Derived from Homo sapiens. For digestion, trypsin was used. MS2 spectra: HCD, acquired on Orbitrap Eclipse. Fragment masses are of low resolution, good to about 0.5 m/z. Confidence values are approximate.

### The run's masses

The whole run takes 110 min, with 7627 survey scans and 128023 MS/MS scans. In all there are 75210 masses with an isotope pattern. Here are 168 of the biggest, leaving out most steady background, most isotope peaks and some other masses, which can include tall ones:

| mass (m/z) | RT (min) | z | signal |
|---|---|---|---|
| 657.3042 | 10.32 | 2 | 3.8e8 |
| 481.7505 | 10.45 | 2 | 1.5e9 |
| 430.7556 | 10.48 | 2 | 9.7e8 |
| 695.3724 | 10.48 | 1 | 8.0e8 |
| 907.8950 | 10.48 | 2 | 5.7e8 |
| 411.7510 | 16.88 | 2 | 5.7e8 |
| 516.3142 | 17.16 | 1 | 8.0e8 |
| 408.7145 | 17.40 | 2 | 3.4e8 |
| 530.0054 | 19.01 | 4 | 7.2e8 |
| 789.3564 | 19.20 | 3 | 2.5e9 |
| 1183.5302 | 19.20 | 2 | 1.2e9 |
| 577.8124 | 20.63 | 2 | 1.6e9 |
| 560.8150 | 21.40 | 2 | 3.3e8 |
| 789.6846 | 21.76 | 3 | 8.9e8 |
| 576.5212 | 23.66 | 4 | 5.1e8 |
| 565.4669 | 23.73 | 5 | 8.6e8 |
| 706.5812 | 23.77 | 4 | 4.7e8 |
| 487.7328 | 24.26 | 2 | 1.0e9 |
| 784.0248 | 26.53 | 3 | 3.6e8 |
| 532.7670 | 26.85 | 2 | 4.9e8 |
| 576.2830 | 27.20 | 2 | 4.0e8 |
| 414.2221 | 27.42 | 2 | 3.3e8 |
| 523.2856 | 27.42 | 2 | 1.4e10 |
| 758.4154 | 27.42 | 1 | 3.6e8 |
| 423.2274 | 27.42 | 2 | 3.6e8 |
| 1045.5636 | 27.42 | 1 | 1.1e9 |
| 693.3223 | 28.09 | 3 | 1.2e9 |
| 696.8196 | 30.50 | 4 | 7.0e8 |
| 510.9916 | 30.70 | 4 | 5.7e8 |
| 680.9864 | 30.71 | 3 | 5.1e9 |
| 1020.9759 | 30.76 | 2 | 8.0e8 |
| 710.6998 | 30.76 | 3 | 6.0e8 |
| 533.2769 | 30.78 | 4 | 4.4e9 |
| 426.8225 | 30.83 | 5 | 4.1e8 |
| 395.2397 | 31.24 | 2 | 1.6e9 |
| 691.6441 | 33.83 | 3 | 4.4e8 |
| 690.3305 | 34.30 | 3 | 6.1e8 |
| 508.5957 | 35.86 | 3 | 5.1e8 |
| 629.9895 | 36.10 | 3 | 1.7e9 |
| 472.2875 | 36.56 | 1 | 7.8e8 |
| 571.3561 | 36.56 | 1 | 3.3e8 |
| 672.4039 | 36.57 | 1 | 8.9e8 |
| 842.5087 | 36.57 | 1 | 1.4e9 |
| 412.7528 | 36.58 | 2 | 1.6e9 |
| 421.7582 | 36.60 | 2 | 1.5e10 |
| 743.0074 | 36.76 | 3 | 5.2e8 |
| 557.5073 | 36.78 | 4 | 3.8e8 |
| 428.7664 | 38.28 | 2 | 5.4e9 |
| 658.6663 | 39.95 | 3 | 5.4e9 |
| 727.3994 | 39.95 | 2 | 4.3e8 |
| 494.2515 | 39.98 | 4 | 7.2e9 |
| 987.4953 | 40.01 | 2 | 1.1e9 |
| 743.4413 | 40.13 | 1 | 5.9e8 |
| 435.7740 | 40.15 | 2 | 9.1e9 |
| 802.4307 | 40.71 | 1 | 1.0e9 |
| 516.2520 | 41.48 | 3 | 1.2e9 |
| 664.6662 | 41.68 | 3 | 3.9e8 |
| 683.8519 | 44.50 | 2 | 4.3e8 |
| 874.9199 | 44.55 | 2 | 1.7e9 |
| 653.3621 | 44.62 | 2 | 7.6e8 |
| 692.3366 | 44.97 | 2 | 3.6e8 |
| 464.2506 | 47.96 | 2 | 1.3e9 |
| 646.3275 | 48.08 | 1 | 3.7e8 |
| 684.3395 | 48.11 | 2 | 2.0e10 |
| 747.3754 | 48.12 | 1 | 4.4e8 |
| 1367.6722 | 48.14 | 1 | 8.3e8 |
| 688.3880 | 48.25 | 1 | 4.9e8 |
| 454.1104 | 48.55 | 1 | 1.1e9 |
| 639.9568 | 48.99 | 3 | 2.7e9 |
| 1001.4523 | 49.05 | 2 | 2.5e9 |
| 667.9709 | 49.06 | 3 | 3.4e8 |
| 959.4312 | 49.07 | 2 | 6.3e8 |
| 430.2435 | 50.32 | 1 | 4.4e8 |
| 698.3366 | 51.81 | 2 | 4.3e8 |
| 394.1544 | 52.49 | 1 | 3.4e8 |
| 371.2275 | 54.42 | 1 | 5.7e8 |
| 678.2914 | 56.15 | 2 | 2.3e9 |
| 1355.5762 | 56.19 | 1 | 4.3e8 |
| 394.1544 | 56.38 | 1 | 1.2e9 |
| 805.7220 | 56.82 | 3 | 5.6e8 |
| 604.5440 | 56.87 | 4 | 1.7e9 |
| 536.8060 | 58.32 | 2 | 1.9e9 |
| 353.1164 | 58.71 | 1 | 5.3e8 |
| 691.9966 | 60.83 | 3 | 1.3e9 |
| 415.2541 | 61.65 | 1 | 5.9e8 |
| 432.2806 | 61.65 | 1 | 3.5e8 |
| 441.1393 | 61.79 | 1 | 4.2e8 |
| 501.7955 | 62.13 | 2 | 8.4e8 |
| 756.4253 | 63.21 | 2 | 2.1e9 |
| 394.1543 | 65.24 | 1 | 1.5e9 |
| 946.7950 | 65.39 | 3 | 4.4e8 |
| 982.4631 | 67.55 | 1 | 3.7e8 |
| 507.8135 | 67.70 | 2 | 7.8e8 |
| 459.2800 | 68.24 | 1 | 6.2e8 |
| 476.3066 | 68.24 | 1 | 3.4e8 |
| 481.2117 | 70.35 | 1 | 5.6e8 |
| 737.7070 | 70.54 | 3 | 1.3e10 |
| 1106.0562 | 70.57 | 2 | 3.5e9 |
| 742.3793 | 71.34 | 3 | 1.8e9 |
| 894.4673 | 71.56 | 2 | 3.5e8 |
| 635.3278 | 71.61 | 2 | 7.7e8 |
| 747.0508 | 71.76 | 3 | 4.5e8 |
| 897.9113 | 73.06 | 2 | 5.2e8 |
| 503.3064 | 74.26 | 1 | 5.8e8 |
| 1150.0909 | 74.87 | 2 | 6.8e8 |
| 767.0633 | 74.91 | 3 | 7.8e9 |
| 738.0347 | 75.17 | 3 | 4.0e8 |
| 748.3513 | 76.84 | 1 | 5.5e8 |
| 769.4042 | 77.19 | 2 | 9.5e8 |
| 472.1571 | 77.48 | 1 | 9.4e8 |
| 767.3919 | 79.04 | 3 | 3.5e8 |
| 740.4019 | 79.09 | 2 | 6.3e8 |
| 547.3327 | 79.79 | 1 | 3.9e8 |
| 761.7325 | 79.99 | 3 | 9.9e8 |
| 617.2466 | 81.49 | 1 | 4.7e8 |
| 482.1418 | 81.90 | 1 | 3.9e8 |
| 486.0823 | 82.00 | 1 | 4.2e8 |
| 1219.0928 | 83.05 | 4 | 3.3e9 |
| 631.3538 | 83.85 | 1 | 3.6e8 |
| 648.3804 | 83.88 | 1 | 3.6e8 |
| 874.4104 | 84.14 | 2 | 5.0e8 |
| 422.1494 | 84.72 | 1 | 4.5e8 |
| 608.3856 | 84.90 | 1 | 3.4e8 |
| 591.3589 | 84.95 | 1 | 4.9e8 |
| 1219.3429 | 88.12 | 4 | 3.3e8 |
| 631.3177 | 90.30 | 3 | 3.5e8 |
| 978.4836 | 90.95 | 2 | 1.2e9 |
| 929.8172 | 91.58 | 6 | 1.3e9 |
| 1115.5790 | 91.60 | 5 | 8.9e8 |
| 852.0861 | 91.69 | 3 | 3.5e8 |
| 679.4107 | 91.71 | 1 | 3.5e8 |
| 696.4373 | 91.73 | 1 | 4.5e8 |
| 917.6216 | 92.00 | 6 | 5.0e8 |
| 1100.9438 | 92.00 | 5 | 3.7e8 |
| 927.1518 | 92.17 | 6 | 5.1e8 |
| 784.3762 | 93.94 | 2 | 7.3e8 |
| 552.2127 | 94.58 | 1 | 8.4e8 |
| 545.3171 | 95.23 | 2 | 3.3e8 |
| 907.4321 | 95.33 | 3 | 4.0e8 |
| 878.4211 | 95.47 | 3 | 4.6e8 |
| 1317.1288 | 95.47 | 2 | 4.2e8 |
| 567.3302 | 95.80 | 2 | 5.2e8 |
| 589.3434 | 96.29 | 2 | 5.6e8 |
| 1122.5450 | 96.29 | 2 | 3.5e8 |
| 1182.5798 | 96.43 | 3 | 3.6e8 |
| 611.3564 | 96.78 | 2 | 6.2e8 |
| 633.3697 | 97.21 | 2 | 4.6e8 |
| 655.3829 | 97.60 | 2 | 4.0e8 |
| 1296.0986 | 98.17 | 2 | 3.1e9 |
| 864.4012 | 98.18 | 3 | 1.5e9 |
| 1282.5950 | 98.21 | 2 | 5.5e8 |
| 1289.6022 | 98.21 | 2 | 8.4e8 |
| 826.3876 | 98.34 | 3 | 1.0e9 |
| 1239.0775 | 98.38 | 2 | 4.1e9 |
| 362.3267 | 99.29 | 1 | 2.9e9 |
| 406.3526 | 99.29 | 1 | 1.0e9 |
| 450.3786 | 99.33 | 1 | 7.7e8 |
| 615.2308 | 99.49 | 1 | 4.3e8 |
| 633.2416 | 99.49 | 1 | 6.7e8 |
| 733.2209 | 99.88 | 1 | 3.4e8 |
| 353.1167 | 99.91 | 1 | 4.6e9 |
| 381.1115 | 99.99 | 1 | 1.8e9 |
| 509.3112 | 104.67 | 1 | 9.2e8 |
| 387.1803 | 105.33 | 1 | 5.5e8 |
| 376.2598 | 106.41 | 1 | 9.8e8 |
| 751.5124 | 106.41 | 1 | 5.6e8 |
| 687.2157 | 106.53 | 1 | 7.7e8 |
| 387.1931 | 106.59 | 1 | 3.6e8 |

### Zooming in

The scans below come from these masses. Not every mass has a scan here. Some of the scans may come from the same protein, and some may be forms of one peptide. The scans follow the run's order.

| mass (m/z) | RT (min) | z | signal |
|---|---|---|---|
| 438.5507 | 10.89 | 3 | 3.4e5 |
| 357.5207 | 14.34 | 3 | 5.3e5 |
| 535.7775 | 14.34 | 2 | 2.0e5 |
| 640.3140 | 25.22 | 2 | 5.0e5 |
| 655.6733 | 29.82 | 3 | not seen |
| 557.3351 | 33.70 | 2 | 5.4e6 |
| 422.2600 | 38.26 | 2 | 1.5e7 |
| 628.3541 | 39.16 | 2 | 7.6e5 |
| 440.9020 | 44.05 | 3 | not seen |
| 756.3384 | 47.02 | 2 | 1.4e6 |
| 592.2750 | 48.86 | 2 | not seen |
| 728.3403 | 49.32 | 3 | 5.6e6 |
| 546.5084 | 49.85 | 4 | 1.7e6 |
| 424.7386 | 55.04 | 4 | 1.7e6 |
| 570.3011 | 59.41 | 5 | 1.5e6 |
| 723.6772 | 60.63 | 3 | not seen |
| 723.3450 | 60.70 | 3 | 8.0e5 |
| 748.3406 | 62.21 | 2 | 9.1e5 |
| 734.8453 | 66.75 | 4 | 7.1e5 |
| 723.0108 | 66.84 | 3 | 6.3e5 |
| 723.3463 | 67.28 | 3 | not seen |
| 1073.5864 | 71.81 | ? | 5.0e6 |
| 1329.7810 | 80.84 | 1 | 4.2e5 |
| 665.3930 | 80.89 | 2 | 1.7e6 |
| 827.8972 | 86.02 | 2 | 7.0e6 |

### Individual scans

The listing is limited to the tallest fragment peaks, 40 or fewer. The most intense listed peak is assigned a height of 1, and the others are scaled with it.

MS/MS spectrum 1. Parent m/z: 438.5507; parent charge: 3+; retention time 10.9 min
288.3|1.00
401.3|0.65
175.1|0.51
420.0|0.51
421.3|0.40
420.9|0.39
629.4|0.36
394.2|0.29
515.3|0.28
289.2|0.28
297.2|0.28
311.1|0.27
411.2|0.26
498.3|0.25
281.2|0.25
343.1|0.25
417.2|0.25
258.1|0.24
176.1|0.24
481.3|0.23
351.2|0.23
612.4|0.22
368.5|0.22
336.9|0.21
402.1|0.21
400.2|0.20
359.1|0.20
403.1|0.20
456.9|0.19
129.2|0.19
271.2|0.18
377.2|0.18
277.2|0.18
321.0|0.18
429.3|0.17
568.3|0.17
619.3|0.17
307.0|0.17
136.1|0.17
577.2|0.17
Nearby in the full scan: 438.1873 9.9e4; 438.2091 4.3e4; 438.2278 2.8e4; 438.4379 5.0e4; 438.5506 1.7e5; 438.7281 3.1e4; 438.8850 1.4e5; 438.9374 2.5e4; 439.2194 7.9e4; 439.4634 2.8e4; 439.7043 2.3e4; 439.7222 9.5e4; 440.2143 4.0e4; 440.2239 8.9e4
Leading candidate: TQHNGM[+15.9949]NNIIR
Match confidence: 0.99
Close rivals: none
Peaks accounted for: y1 (175.1); y2-NH3 (271.2); y2 (288.3); b6++ (343.1); b7++ (400.2); y3 (401.3); y3 M+1 (402.1); y7++ (417.2); b4 (481.3); y4-NH3 (498.3); y4 (515.3); y5-NH3 (612.4); y5 (629.4)

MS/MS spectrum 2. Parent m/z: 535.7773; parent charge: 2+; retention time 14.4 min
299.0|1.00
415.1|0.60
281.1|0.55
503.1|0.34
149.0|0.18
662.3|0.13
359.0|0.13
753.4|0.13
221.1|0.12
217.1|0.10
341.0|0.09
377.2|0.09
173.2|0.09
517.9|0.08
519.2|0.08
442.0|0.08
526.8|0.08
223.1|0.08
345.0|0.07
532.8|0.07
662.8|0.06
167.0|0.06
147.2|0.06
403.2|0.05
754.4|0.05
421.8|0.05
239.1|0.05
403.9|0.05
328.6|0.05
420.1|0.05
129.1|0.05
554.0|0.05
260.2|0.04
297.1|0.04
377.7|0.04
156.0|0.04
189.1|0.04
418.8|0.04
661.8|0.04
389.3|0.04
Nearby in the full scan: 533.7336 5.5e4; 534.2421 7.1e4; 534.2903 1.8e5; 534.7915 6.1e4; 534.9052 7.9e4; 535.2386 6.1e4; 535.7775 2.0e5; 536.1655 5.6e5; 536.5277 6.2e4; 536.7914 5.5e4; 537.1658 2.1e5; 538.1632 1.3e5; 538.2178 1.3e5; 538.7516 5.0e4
Leading candidate: SETPHVSVSK
Match confidence: 0.99
Close rivals: none
Peaks accounted for: y1-H2O (129.1); y1 (147.2); a2 (189.1); b2 (217.1); y5++ (260.2); y7++ (377.2); y4-NH3 (403.2); b4 (415.1); y5 (519.2); parent-H2O++ (526.8); y7 (753.4); y7 M+1 (754.4)

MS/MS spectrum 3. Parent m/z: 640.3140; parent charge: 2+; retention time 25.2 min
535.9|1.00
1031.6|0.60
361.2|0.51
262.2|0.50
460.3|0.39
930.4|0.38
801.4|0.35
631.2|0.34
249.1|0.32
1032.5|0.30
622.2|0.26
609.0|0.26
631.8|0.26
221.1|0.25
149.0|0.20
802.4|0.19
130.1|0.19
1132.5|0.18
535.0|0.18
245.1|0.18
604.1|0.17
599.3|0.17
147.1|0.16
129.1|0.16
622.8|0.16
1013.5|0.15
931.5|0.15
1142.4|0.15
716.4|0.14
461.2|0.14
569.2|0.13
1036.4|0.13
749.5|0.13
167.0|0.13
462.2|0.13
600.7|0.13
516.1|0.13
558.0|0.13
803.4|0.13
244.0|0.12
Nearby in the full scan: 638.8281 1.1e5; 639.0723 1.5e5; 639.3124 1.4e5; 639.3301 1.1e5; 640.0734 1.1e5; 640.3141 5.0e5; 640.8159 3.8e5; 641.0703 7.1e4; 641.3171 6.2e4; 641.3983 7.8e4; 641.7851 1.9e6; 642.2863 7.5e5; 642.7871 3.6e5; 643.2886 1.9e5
Leading candidate: M[+15.9949]TTENNIVVDK
Match confidence: 0.99
Close rivals: none
Peaks accounted for: y1-H2O (129.1); y1-NH3 (130.1); y1 (147.1); a2 (221.1); y2-H2O (244.0); y2-NH3 (245.1); b2 (249.1); y2 (262.2); y3 (361.2); y4 (460.3); y10-H2O++ (558.0); parent-H2O++ (631.2); y7 (801.4); y7 M+1 (802.4); y8 (930.4); y8 M+1 (931.5); y9-H2O (1013.5); y9 (1031.6); y9 M+1 (1032.5); y10 (1132.5)

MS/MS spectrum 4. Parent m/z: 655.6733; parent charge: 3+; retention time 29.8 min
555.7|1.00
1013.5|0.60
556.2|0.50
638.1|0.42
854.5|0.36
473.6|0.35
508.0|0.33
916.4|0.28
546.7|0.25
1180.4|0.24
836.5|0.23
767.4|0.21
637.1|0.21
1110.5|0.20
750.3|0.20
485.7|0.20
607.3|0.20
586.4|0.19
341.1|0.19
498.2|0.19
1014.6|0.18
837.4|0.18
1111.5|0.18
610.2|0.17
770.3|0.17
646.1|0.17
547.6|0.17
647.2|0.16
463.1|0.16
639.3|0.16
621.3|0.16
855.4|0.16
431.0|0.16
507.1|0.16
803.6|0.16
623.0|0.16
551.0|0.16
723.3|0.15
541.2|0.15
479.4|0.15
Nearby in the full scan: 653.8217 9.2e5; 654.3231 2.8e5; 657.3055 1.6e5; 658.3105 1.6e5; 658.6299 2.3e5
Leading candidate: KLPAGNSVSPPSAESNSPPK isolated at M+1
Match confidence: 0.85
Close rivals: none
Peaks accounted for: y3 (341.1); y10-H2O++ (498.2); y10++ (507.1); y11++ (555.7); b8-NH3 (750.3); b8 (767.4); b17-H2O++ (803.6); b9-H2O (836.5); b9 (854.5); b9 M+1 (855.4); y9 (916.4); y10 (1013.5); y10 M+1 (1014.6); y11 (1110.5); y11 M+1 (1111.5)

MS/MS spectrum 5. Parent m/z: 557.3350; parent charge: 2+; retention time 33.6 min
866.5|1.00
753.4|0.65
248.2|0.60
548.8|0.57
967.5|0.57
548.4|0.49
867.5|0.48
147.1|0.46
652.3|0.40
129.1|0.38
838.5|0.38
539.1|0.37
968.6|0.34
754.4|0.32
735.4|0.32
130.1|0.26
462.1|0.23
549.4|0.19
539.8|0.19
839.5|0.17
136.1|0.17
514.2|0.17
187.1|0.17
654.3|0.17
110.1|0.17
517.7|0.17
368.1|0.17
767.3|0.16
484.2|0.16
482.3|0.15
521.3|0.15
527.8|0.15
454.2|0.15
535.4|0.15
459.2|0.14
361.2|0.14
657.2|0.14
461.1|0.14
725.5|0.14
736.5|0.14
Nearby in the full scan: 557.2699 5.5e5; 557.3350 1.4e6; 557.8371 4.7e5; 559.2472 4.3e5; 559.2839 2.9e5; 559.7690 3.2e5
Leading candidate: RPELGVTLTK
Match confidence: 0.90
Close rivals: none
Peaks accounted for: a1 (129.1); y1 (147.1); y2 (248.2); y3 (361.2); y4 (462.1); b9++ (484.2); b5-H2O (535.4); parent-H2O++ (548.4); b6 (652.3); b7-H2O (735.4); b7-H2O M+1 (736.5); b7 (753.4); b7 M+1 (754.4); b8 (866.5); b8 M+1 (867.5); b9 (967.5); b9 M+1 (968.6)

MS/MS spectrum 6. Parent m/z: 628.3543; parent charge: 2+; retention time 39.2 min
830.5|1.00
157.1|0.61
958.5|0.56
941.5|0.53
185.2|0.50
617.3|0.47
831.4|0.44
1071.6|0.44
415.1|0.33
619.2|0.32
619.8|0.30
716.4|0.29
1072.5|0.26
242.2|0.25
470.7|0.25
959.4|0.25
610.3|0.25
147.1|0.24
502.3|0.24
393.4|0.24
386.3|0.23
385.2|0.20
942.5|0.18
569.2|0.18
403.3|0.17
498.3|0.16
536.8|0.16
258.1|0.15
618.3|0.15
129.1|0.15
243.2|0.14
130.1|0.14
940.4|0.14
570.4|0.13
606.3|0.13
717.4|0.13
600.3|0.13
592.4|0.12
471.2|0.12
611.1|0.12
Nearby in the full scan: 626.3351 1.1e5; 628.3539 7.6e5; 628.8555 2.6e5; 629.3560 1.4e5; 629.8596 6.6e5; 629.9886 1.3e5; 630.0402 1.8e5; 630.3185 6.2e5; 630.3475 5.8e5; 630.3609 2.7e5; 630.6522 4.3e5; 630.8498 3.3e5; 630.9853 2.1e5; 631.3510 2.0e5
Leading candidate: AIIQNVDVQQK
Match confidence: 0.99
Close rivals: none
Peaks accounted for: y1-H2O (129.1); y1 (147.1); a2 (157.1); b2 (185.2); y2-NH3 (258.1); y3-H2O (385.2); y3-NH3 (386.3); y3 (403.3); y8-H2O++ (470.7); y4 (502.3); y9++ (536.8); y5-NH3 (600.3); y5 (617.3); y5 M+1 (618.3); parent-H2O++ (619.2); y6 (716.4); y6 M+1 (717.4); y7 (830.5); y7 M+1 (831.4); y8-H2O (940.4); y8-NH3 (941.5); y8-NH3 M+1 (942.5); y8 (958.5); y8 M+1 (959.4); y9 (1071.6); y9 M+1 (1072.5)

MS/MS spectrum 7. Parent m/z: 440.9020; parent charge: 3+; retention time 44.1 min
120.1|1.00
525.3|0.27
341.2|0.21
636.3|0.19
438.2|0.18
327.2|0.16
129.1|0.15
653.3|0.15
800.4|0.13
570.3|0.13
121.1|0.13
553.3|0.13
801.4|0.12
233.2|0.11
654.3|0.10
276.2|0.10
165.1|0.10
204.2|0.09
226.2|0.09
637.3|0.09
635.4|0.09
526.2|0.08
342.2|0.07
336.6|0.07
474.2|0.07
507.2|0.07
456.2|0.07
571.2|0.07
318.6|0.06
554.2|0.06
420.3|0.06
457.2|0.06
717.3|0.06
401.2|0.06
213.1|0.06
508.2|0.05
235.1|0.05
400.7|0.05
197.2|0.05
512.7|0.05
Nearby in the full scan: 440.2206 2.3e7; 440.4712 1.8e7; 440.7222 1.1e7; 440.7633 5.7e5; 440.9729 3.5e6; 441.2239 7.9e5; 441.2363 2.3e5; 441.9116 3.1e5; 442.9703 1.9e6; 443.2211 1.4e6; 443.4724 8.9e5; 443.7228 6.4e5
Leading candidate: unassigned

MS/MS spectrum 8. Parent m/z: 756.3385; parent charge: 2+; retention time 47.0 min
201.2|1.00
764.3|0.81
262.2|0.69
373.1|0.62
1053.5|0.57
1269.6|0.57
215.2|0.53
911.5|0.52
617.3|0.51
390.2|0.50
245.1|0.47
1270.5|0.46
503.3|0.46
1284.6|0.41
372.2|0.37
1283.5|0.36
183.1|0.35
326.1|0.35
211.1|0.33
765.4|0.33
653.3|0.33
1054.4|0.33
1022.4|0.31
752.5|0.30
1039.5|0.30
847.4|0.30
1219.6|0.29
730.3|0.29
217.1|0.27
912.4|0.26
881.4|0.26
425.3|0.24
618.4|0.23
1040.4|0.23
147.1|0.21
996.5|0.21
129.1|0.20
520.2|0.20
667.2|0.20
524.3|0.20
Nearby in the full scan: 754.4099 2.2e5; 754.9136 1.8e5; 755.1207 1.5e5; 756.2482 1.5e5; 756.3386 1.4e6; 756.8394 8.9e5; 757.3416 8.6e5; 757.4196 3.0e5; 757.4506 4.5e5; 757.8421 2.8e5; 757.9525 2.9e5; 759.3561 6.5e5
Leading candidate: EVDEQM[+15.9949]FNIQDK
Match confidence: 0.99
Close rivals: none
Peaks accounted for: y1-H2O (129.1); y1 (147.1); a2 (201.2); b2-H2O (211.1); y2-NH3 (245.1); y2 (262.2); b3-H2O (326.1); y3-H2O (372.2); y3 (390.2); y4 (503.3); y8++ (520.2); y5 (617.3); y5 M+1 (618.4); b6-H2O (730.3); y6 (764.3); y6 M+1 (765.4); y7 (911.5); y7 M+1 (912.4); y8 (1039.5); y8 M+1 (1040.4); y10 (1283.5)

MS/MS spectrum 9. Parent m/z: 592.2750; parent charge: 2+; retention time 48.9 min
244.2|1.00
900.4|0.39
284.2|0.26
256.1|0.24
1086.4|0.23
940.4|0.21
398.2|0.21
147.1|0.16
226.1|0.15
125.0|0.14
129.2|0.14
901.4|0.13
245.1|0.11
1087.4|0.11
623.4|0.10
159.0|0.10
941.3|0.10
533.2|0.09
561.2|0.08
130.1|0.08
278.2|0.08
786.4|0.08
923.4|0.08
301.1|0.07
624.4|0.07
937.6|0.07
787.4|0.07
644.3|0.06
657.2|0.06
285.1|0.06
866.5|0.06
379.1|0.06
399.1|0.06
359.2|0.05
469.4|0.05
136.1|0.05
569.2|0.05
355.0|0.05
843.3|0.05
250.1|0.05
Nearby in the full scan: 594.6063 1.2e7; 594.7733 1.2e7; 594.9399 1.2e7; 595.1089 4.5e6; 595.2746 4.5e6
Leading candidate: PWNYTYDPK
Match confidence: 0.99
Close rivals: none
Peaks accounted for: y1-H2O (129.2); imm(Y) (136.1); y1 (147.1); imm(W) (159.0); y2-H2O (226.1); y2 (244.2); a2 (256.1); b2 (284.2); y3 (359.2); b3 (398.2); b3 M+1 (399.1); a4 (533.2); b4 (561.2); y5 (623.4); b5-H2O (644.3); y6 (786.4); y7 (900.4); y7 M+1 (901.4); b7-NH3 (923.4); b7 (940.4); b7 M+1 (941.3); y8 (1086.4); y8 M+1 (1087.4)

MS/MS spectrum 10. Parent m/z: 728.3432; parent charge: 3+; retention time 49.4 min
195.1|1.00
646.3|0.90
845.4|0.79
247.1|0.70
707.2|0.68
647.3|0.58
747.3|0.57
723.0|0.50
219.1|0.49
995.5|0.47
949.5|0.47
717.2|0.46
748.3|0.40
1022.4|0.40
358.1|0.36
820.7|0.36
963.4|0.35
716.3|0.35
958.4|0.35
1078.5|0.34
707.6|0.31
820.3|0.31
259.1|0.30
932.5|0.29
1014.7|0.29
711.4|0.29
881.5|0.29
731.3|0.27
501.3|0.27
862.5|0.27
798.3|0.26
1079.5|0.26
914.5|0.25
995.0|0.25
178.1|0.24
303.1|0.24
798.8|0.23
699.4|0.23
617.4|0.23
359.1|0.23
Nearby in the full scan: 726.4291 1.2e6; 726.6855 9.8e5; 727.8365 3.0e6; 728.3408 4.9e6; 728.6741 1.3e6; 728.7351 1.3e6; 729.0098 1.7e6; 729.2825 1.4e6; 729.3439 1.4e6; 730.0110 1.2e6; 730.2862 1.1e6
Leading candidate: GHYTEGAELM[+15.9949]ESVM[+15.9949]DVVRK
Match confidence: 0.99
Close rivals: none
Peaks accounted for: b2-NH3 (178.1); b2 (195.1); y2 (303.1); b3 (358.1); y4 (501.3); b7 (716.3); y14++ (798.3); b8 (845.4); y7 (862.5); y8 (949.5); b9 (958.4); y17++ (995.0); y9 (1078.5); y9 M+1 (1079.5)

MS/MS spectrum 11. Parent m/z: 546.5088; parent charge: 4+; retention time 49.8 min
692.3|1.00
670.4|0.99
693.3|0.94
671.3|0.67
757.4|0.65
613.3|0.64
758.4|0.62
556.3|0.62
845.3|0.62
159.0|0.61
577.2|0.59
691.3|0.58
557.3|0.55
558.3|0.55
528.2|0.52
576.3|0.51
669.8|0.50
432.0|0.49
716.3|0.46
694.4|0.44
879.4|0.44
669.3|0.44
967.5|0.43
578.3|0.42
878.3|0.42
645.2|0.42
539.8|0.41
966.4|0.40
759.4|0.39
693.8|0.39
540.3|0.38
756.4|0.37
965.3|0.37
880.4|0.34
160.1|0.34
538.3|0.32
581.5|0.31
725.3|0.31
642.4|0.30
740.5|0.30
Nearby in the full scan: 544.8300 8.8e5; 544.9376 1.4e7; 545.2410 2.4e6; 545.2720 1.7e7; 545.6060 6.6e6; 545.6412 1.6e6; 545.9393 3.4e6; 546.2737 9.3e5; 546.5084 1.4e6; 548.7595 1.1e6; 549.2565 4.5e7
Leading candidate: GHYTEGAELM[+15.9949]ESVM[+15.9949]DVVRK
Match confidence: 0.90
Close rivals: none
Peaks accounted for: y9++ (539.8); y10++ (613.3); b6 (645.2); y11++ (669.8); b7 (716.3); b8 (845.3)

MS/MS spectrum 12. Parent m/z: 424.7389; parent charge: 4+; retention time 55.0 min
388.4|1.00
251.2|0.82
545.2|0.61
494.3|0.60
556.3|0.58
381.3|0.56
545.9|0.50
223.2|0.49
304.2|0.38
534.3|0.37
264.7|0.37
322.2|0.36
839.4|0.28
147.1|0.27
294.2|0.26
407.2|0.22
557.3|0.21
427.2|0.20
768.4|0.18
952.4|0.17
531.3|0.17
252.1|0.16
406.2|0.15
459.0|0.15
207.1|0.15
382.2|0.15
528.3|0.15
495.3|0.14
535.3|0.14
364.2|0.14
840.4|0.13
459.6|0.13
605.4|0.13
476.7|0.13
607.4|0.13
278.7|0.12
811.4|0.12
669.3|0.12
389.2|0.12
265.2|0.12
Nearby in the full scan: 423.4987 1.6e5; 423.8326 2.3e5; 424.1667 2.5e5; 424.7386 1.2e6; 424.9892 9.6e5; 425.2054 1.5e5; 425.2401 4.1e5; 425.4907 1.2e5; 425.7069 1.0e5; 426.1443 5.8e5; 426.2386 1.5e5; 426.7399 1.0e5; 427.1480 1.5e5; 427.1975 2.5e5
Leading candidate: HLAPDYRVHIISFK
Match confidence: 0.99
Close rivals: none
Peaks accounted for: y1 (147.1); a2 (223.2); b2 (251.2); y2 (294.2); b3-H2O or y5++ (304.2); b3 (322.2); y3-NH3 or b9+++ (364.2); y3 (381.3); y3 M+1 (382.2); y9+++ (388.4); b7++ (427.2); y11+++ (459.0); y4 (494.3); y4 M+1 (495.3); b5 (534.3); b5 M+1 (535.3); b9++ (545.2); y5 (607.4); a6 (669.3); b8 (952.4)

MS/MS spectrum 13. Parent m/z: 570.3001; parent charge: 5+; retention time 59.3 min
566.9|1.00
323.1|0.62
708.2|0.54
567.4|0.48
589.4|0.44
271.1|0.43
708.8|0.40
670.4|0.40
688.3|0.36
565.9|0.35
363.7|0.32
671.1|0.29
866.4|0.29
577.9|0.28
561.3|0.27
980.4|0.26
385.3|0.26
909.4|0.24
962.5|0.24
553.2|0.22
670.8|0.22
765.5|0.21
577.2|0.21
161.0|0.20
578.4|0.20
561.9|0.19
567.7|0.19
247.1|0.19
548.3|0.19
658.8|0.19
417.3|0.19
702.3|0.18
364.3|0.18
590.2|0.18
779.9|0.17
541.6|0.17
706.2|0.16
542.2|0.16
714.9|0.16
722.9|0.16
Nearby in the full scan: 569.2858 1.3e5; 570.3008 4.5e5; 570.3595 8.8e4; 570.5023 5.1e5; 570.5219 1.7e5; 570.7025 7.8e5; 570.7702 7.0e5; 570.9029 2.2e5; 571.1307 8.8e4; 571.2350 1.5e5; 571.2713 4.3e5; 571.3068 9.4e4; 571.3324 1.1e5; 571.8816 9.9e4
Leading candidate: RSPTFHLGDAAHLQAEIHTGSHVPLR
Match confidence: 0.99
Close rivals: none
Peaks accounted for: b3-H2O (323.1); b6++ (363.7); y3 (385.3); a5 (561.3); y15+++ (565.9); parent-H2O^5 (566.9); b11++ (577.2); b5 (589.4); b5 M+1 (590.2); y12++ (658.8); y19+++ (670.4); b13++ or y20-H2O+++ (702.3); y6 or y20+++ (708.2); y13++ (722.9); y7 (765.5); y14++ (779.9); y8 or b16++ (866.4)

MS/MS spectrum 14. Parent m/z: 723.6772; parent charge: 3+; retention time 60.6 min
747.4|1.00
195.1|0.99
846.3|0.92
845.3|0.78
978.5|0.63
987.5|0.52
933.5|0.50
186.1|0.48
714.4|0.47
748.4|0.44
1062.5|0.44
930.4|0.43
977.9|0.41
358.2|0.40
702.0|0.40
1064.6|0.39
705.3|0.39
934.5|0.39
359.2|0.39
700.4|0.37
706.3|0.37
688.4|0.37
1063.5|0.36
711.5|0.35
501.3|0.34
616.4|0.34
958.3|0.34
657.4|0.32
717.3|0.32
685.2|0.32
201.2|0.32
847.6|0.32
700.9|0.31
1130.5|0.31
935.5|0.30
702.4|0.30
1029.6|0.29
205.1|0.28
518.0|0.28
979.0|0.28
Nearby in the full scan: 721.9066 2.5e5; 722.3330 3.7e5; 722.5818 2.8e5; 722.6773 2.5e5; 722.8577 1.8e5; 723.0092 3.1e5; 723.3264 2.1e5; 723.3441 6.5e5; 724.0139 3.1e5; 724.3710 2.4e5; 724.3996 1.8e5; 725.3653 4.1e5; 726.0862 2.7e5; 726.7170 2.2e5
Leading candidate: GHYTEGAELM[+15.9949]ESVMDVVRK isolated at M+2
Match confidence: 0.99
Close rivals: none
Peaks accounted for: b2 (195.1); b3 (358.2); y4 (501.3); y5 (616.4); parent-H2O+++ (717.3); y6 (747.4); y6 M+1 (748.4); b8 (845.3); y7 (846.3); y8 (933.5); b9 (958.3); y9 (1062.5); y9 M+1 (1063.5)

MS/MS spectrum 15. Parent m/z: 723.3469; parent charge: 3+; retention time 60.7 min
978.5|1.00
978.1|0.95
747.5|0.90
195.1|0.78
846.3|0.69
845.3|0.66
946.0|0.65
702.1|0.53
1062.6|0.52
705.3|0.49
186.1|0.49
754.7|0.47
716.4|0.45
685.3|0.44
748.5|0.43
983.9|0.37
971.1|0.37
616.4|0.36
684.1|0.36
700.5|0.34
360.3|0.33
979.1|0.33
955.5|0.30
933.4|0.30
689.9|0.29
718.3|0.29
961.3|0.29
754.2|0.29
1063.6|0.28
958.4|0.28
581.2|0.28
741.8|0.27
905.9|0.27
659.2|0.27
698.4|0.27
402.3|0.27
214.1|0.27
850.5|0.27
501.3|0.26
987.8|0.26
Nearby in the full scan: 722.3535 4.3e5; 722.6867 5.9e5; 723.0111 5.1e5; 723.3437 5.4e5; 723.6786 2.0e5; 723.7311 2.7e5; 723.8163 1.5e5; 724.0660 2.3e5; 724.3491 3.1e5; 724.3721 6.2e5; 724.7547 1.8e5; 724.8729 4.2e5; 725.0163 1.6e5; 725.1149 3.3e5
Leading candidate: GHYTEGAELM[+15.9949]ESVMDVVRK isolated at M+1
Match confidence: 0.99
Close rivals: none
Peaks accounted for: b2 (195.1); y3 (402.3); y4 (501.3); y5 (616.4); b7 (716.4); y6 (747.5); y6 M+1 (748.5); b8 (845.3); y16++ (905.9); b17++ or y8 (933.4); b9 (958.4); y9 (1062.6); y9 M+1 (1063.6)

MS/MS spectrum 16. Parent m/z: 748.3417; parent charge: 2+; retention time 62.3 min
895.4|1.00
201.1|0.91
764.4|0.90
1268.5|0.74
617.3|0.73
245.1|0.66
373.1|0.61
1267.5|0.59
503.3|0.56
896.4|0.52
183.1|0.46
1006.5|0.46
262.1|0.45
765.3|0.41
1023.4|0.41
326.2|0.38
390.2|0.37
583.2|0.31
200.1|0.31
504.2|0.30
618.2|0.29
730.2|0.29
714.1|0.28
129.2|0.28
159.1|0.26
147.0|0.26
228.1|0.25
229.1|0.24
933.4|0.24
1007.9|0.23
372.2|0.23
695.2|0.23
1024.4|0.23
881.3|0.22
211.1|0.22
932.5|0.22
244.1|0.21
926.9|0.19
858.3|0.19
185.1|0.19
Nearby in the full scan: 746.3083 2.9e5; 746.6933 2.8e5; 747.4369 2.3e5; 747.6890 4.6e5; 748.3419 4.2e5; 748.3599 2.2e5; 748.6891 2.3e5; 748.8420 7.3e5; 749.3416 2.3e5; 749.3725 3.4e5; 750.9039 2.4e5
Compared with scan 8, the neutral mass is about 15.99 Da lighter. Recurring here: that scan's y1, y2, y3, y4, y5 and y6. Moved by the same mass: that scan's y7 to 895.4, y8 to 1023.4, y10 to 1267.5.
Leading candidate: EVDEQMFNIQDK
Match confidence: 0.99
Close rivals: none
Peaks accounted for: y1 (147.0); a2 (201.1); b2-H2O (211.1); b2 (229.1); y2-H2O (244.1); y2-NH3 (245.1); y2 (262.1); b3-H2O (326.2); y3-H2O (372.2); y3-NH3 (373.1); y3 (390.2); y4 (503.3); b5-H2O (583.2); y5 (617.3); y5 M+1 (618.2); y6 (764.4); y6 M+1 (765.3); y7 (895.4); y7 M+1 (896.4); y8-NH3 (1006.5); y8 (1023.4); y8 M+1 (1024.4); y10 (1267.5)

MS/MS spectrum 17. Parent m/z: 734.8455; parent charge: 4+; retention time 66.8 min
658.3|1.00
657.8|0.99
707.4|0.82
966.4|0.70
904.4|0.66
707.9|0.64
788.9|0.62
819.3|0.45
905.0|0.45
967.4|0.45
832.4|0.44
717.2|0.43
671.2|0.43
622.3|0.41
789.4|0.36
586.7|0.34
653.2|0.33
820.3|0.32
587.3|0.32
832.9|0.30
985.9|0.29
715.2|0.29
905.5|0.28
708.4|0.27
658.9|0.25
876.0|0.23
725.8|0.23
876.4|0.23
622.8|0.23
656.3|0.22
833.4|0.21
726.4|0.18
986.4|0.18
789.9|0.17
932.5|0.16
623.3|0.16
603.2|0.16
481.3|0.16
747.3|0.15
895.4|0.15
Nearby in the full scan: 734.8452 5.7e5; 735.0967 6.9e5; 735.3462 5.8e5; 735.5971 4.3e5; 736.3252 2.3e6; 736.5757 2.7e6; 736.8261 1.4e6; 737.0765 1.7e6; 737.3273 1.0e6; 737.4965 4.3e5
Leading candidate: AHQDFGYFYGSSYVAAPDSSRTPGLSR
Match confidence: 0.90
Close rivals: none
Peaks accounted for: b6 (656.3); y13++ (658.3); y14++ (707.4); y15++ (788.9); b7 (819.3); y16++ (832.4); y17++ (876.0); y18++ (904.4); b8 (966.4); b8 M+1 (967.4); y19++ (985.9)

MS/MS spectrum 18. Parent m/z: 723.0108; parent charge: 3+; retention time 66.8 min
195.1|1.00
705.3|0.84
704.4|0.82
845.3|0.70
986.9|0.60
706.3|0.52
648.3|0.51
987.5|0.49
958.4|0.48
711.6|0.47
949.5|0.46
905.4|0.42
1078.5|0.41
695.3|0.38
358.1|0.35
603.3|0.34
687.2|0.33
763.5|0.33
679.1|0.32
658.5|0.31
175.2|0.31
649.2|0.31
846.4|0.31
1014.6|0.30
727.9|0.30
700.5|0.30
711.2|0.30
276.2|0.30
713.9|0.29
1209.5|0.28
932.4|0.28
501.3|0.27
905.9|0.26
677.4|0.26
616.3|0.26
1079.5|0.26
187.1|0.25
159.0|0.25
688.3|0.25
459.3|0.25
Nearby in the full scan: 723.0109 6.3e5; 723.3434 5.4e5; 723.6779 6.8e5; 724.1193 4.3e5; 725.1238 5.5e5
Compared with scan 10, this peptide measures about 16.00 Da lighter. The peaks in common include scan 10's b2, b3, b8, b9, y4, y8 and y9. Moved by the same mass, divided by the ion's charge: that scan's y17++ to 986.9.
Leading candidate: GHYTEGAELMESVM[+15.9949]DVVRK
Match confidence: 0.99
Close rivals: none
Peaks accounted for: b2 (195.1); b3 (358.1); b4 (459.3); y4 (501.3); y5 (616.3); y17+++ (658.5); y18+++ (704.4); y6 (763.5); b8 (845.3); b8 M+1 (846.4); y16++ (905.4); y8 (949.5); b9 (958.4); y17++ (986.9); y9 (1078.5); y9 M+1 (1079.5); y10 (1209.5)

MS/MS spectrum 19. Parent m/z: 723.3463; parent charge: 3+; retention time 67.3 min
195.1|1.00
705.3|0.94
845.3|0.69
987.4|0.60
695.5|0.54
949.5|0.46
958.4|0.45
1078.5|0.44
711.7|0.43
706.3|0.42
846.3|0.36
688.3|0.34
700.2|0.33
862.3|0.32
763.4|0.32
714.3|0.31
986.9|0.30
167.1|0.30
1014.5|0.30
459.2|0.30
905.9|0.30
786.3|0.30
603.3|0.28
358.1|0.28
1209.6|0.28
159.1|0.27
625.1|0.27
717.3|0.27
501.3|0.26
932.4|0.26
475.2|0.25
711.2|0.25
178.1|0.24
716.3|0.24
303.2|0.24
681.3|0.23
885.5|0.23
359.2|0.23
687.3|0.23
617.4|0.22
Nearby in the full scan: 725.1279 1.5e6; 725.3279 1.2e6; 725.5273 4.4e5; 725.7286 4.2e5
Leading candidate: GHYTEGAELMESVM[+15.9949]DVVRK isolated at M+1
Match confidence: 0.99
Close rivals: none
Peaks accounted for: a2 (167.1); b2 (195.1); y2 (303.2); b3 (358.1); b4 (459.2); y8++ (475.2); y4 (501.3); b7 (716.3); y6 (763.4); b8 (845.3); b8 M+1 (846.3); y7 (862.3); y16++ (905.9); y8 (949.5); b9 (958.4); y17++ (987.4); y9 (1078.5); y10 (1209.6)

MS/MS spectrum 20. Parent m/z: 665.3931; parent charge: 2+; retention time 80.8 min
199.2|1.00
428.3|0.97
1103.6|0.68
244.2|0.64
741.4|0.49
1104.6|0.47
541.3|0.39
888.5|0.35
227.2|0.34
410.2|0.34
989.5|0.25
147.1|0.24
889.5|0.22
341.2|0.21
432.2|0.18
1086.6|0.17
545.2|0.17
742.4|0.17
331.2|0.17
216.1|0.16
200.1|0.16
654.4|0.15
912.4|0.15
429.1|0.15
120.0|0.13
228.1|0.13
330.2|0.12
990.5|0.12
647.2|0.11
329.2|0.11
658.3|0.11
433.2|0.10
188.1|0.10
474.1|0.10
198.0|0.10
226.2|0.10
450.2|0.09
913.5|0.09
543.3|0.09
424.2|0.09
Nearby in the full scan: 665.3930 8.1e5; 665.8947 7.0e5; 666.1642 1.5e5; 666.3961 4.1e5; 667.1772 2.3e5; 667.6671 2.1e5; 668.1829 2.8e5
Leading candidate: IINTFSILPSPK
Match confidence: 0.99
Close rivals: none
Peaks accounted for: imm(F) (120.0); y1 (147.1); a2 (199.2); y2-H2O (226.2); b2 (227.2); y2 (244.2); y3 (331.2); b3 (341.2); y4-H2O (410.2); b4-H2O (424.2); y4 (428.3); y4 M+1 (429.1); y5 (541.3); y10-H2O++ (543.3); y6 (654.4); b6-H2O (658.3); y7 (741.4); y7 M+1 (742.4); y8 (888.5); y8 M+1 (889.5); y9 (989.5); y9 M+1 (990.5); b10 (1086.6); y10 (1103.6); y10 M+1 (1104.6)

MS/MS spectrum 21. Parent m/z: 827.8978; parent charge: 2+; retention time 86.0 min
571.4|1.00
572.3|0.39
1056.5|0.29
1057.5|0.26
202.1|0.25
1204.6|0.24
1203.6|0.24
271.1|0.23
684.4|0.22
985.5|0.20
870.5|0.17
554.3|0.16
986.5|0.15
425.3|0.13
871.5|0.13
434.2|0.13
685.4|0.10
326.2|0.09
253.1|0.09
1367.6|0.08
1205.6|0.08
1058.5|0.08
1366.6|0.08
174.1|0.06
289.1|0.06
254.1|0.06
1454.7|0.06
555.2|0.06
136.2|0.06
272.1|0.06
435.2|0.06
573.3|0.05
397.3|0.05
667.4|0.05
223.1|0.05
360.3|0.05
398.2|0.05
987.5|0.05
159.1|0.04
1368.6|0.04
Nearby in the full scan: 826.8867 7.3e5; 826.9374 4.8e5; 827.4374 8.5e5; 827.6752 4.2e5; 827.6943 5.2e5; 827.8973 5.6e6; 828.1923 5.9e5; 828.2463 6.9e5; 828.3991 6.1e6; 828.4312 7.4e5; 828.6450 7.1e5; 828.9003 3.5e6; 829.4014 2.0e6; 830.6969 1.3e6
Leading candidate: NSSYFADWLPNNVK
Match confidence: 0.99
Close rivals: none
Peaks accounted for: imm(Y) (136.2); imm(W) (159.1); a2 (174.1); b2 (202.1); b3-H2O (271.1); b3 (289.1); y3 (360.3); b4-H2O (434.2); y5-NH3 (554.3); y5-NH3 M+1 (555.2); y5 (571.4); y5 M+1 (572.3); y6-NH3 (667.4); y6 (684.4); y6 M+1 (685.4); y7 (870.5); y8 (985.5); y8 M+1 (986.5); y9 (1056.5); y10 (1203.6); y11 (1366.6); y11 M+1 (1367.6)

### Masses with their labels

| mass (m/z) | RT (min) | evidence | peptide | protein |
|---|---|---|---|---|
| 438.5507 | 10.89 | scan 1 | TQHNGM[+15.9949]NNIIR | HUWE1 |
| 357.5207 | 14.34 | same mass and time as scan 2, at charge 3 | SETPHVSVSK | TDRD1 |
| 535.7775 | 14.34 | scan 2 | SETPHVSVSK | TDRD1 |
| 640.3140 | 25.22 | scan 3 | M[+15.9949]TTENNIVVDK | TDRD1 |
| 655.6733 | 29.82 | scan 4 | KLPAGNSVSPPSAESNSPPK isolated at M+1 | TDRD1 |
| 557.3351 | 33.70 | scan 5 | RPELGVTLTK | GYG1 |
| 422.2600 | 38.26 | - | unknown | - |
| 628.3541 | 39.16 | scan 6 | AIIQNVDVQQK | TDRD1 |
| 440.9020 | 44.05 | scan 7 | unknown | - |
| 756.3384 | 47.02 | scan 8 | EVDEQM[+15.9949]FNIQDK | TUBB8 (or a close relative) |
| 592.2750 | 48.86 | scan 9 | PWNYTYDPK | GYG1 |
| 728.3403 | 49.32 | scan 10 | GHYTEGAELM[+15.9949]ESVM[+15.9949]DVVRK | TUBB8 |
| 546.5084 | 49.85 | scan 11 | GHYTEGAELM[+15.9949]ESVM[+15.9949]DVVRK | TUBB8 |
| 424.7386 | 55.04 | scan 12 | HLAPDYRVHIISFK | GATM |
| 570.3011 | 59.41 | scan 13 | RSPTFHLGDAAHLQAEIHTGSHVPLR | ZP3 |
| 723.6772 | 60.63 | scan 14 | GHYTEGAELM[+15.9949]ESVMDVVRK isolated at M+2 | TUBB8 |
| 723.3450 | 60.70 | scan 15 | GHYTEGAELM[+15.9949]ESVMDVVRK isolated at M+1 | TUBB8 |
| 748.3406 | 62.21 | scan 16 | EVDEQMFNIQDK | TUBB8 (or a close relative) |
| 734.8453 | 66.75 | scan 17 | AHQDFGYFYGSSYVAAPDSSRTPGLSR | UPB1 |
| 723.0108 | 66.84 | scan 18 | GHYTEGAELMESVM[+15.9949]DVVRK | TUBB8 |
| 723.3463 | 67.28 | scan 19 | GHYTEGAELMESVM[+15.9949]DVVRK isolated at M+1 | TUBB8 |
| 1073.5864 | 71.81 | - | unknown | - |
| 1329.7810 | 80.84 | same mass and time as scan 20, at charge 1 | IINTFSILPSPK | TUBB8 (or a close relative) |
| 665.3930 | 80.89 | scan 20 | IINTFSILPSPK | TUBB8 (or a close relative) |
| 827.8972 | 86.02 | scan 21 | NSSYFADWLPNNVK | TUBB8 |

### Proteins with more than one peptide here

- Scans 2, 3, 4 and 6: 4 peptides of Tudor domain-containing protein 1 (TDRD1, Q9BXT4). These scans cover residues 105-124, 332-342, 470-480 and 656-665 of its 1180 residues.
- Scans 5 and 9: 2 peptides of Glycogenin-1 (GYG1, P46976). These scans cover residues 77-86 and 219-227 of its 350 residues.
- Scans 8, 10, 11, 14, 15, 16, 18, 19, 20 and 21: 4 peptides of Tubulin beta-8 chain (TUBB8, Q3ZCM7). These scans cover residues 104-122, 163-174 and 325-350 of its 444 residues. 2 of the peptides could also come from a close relative.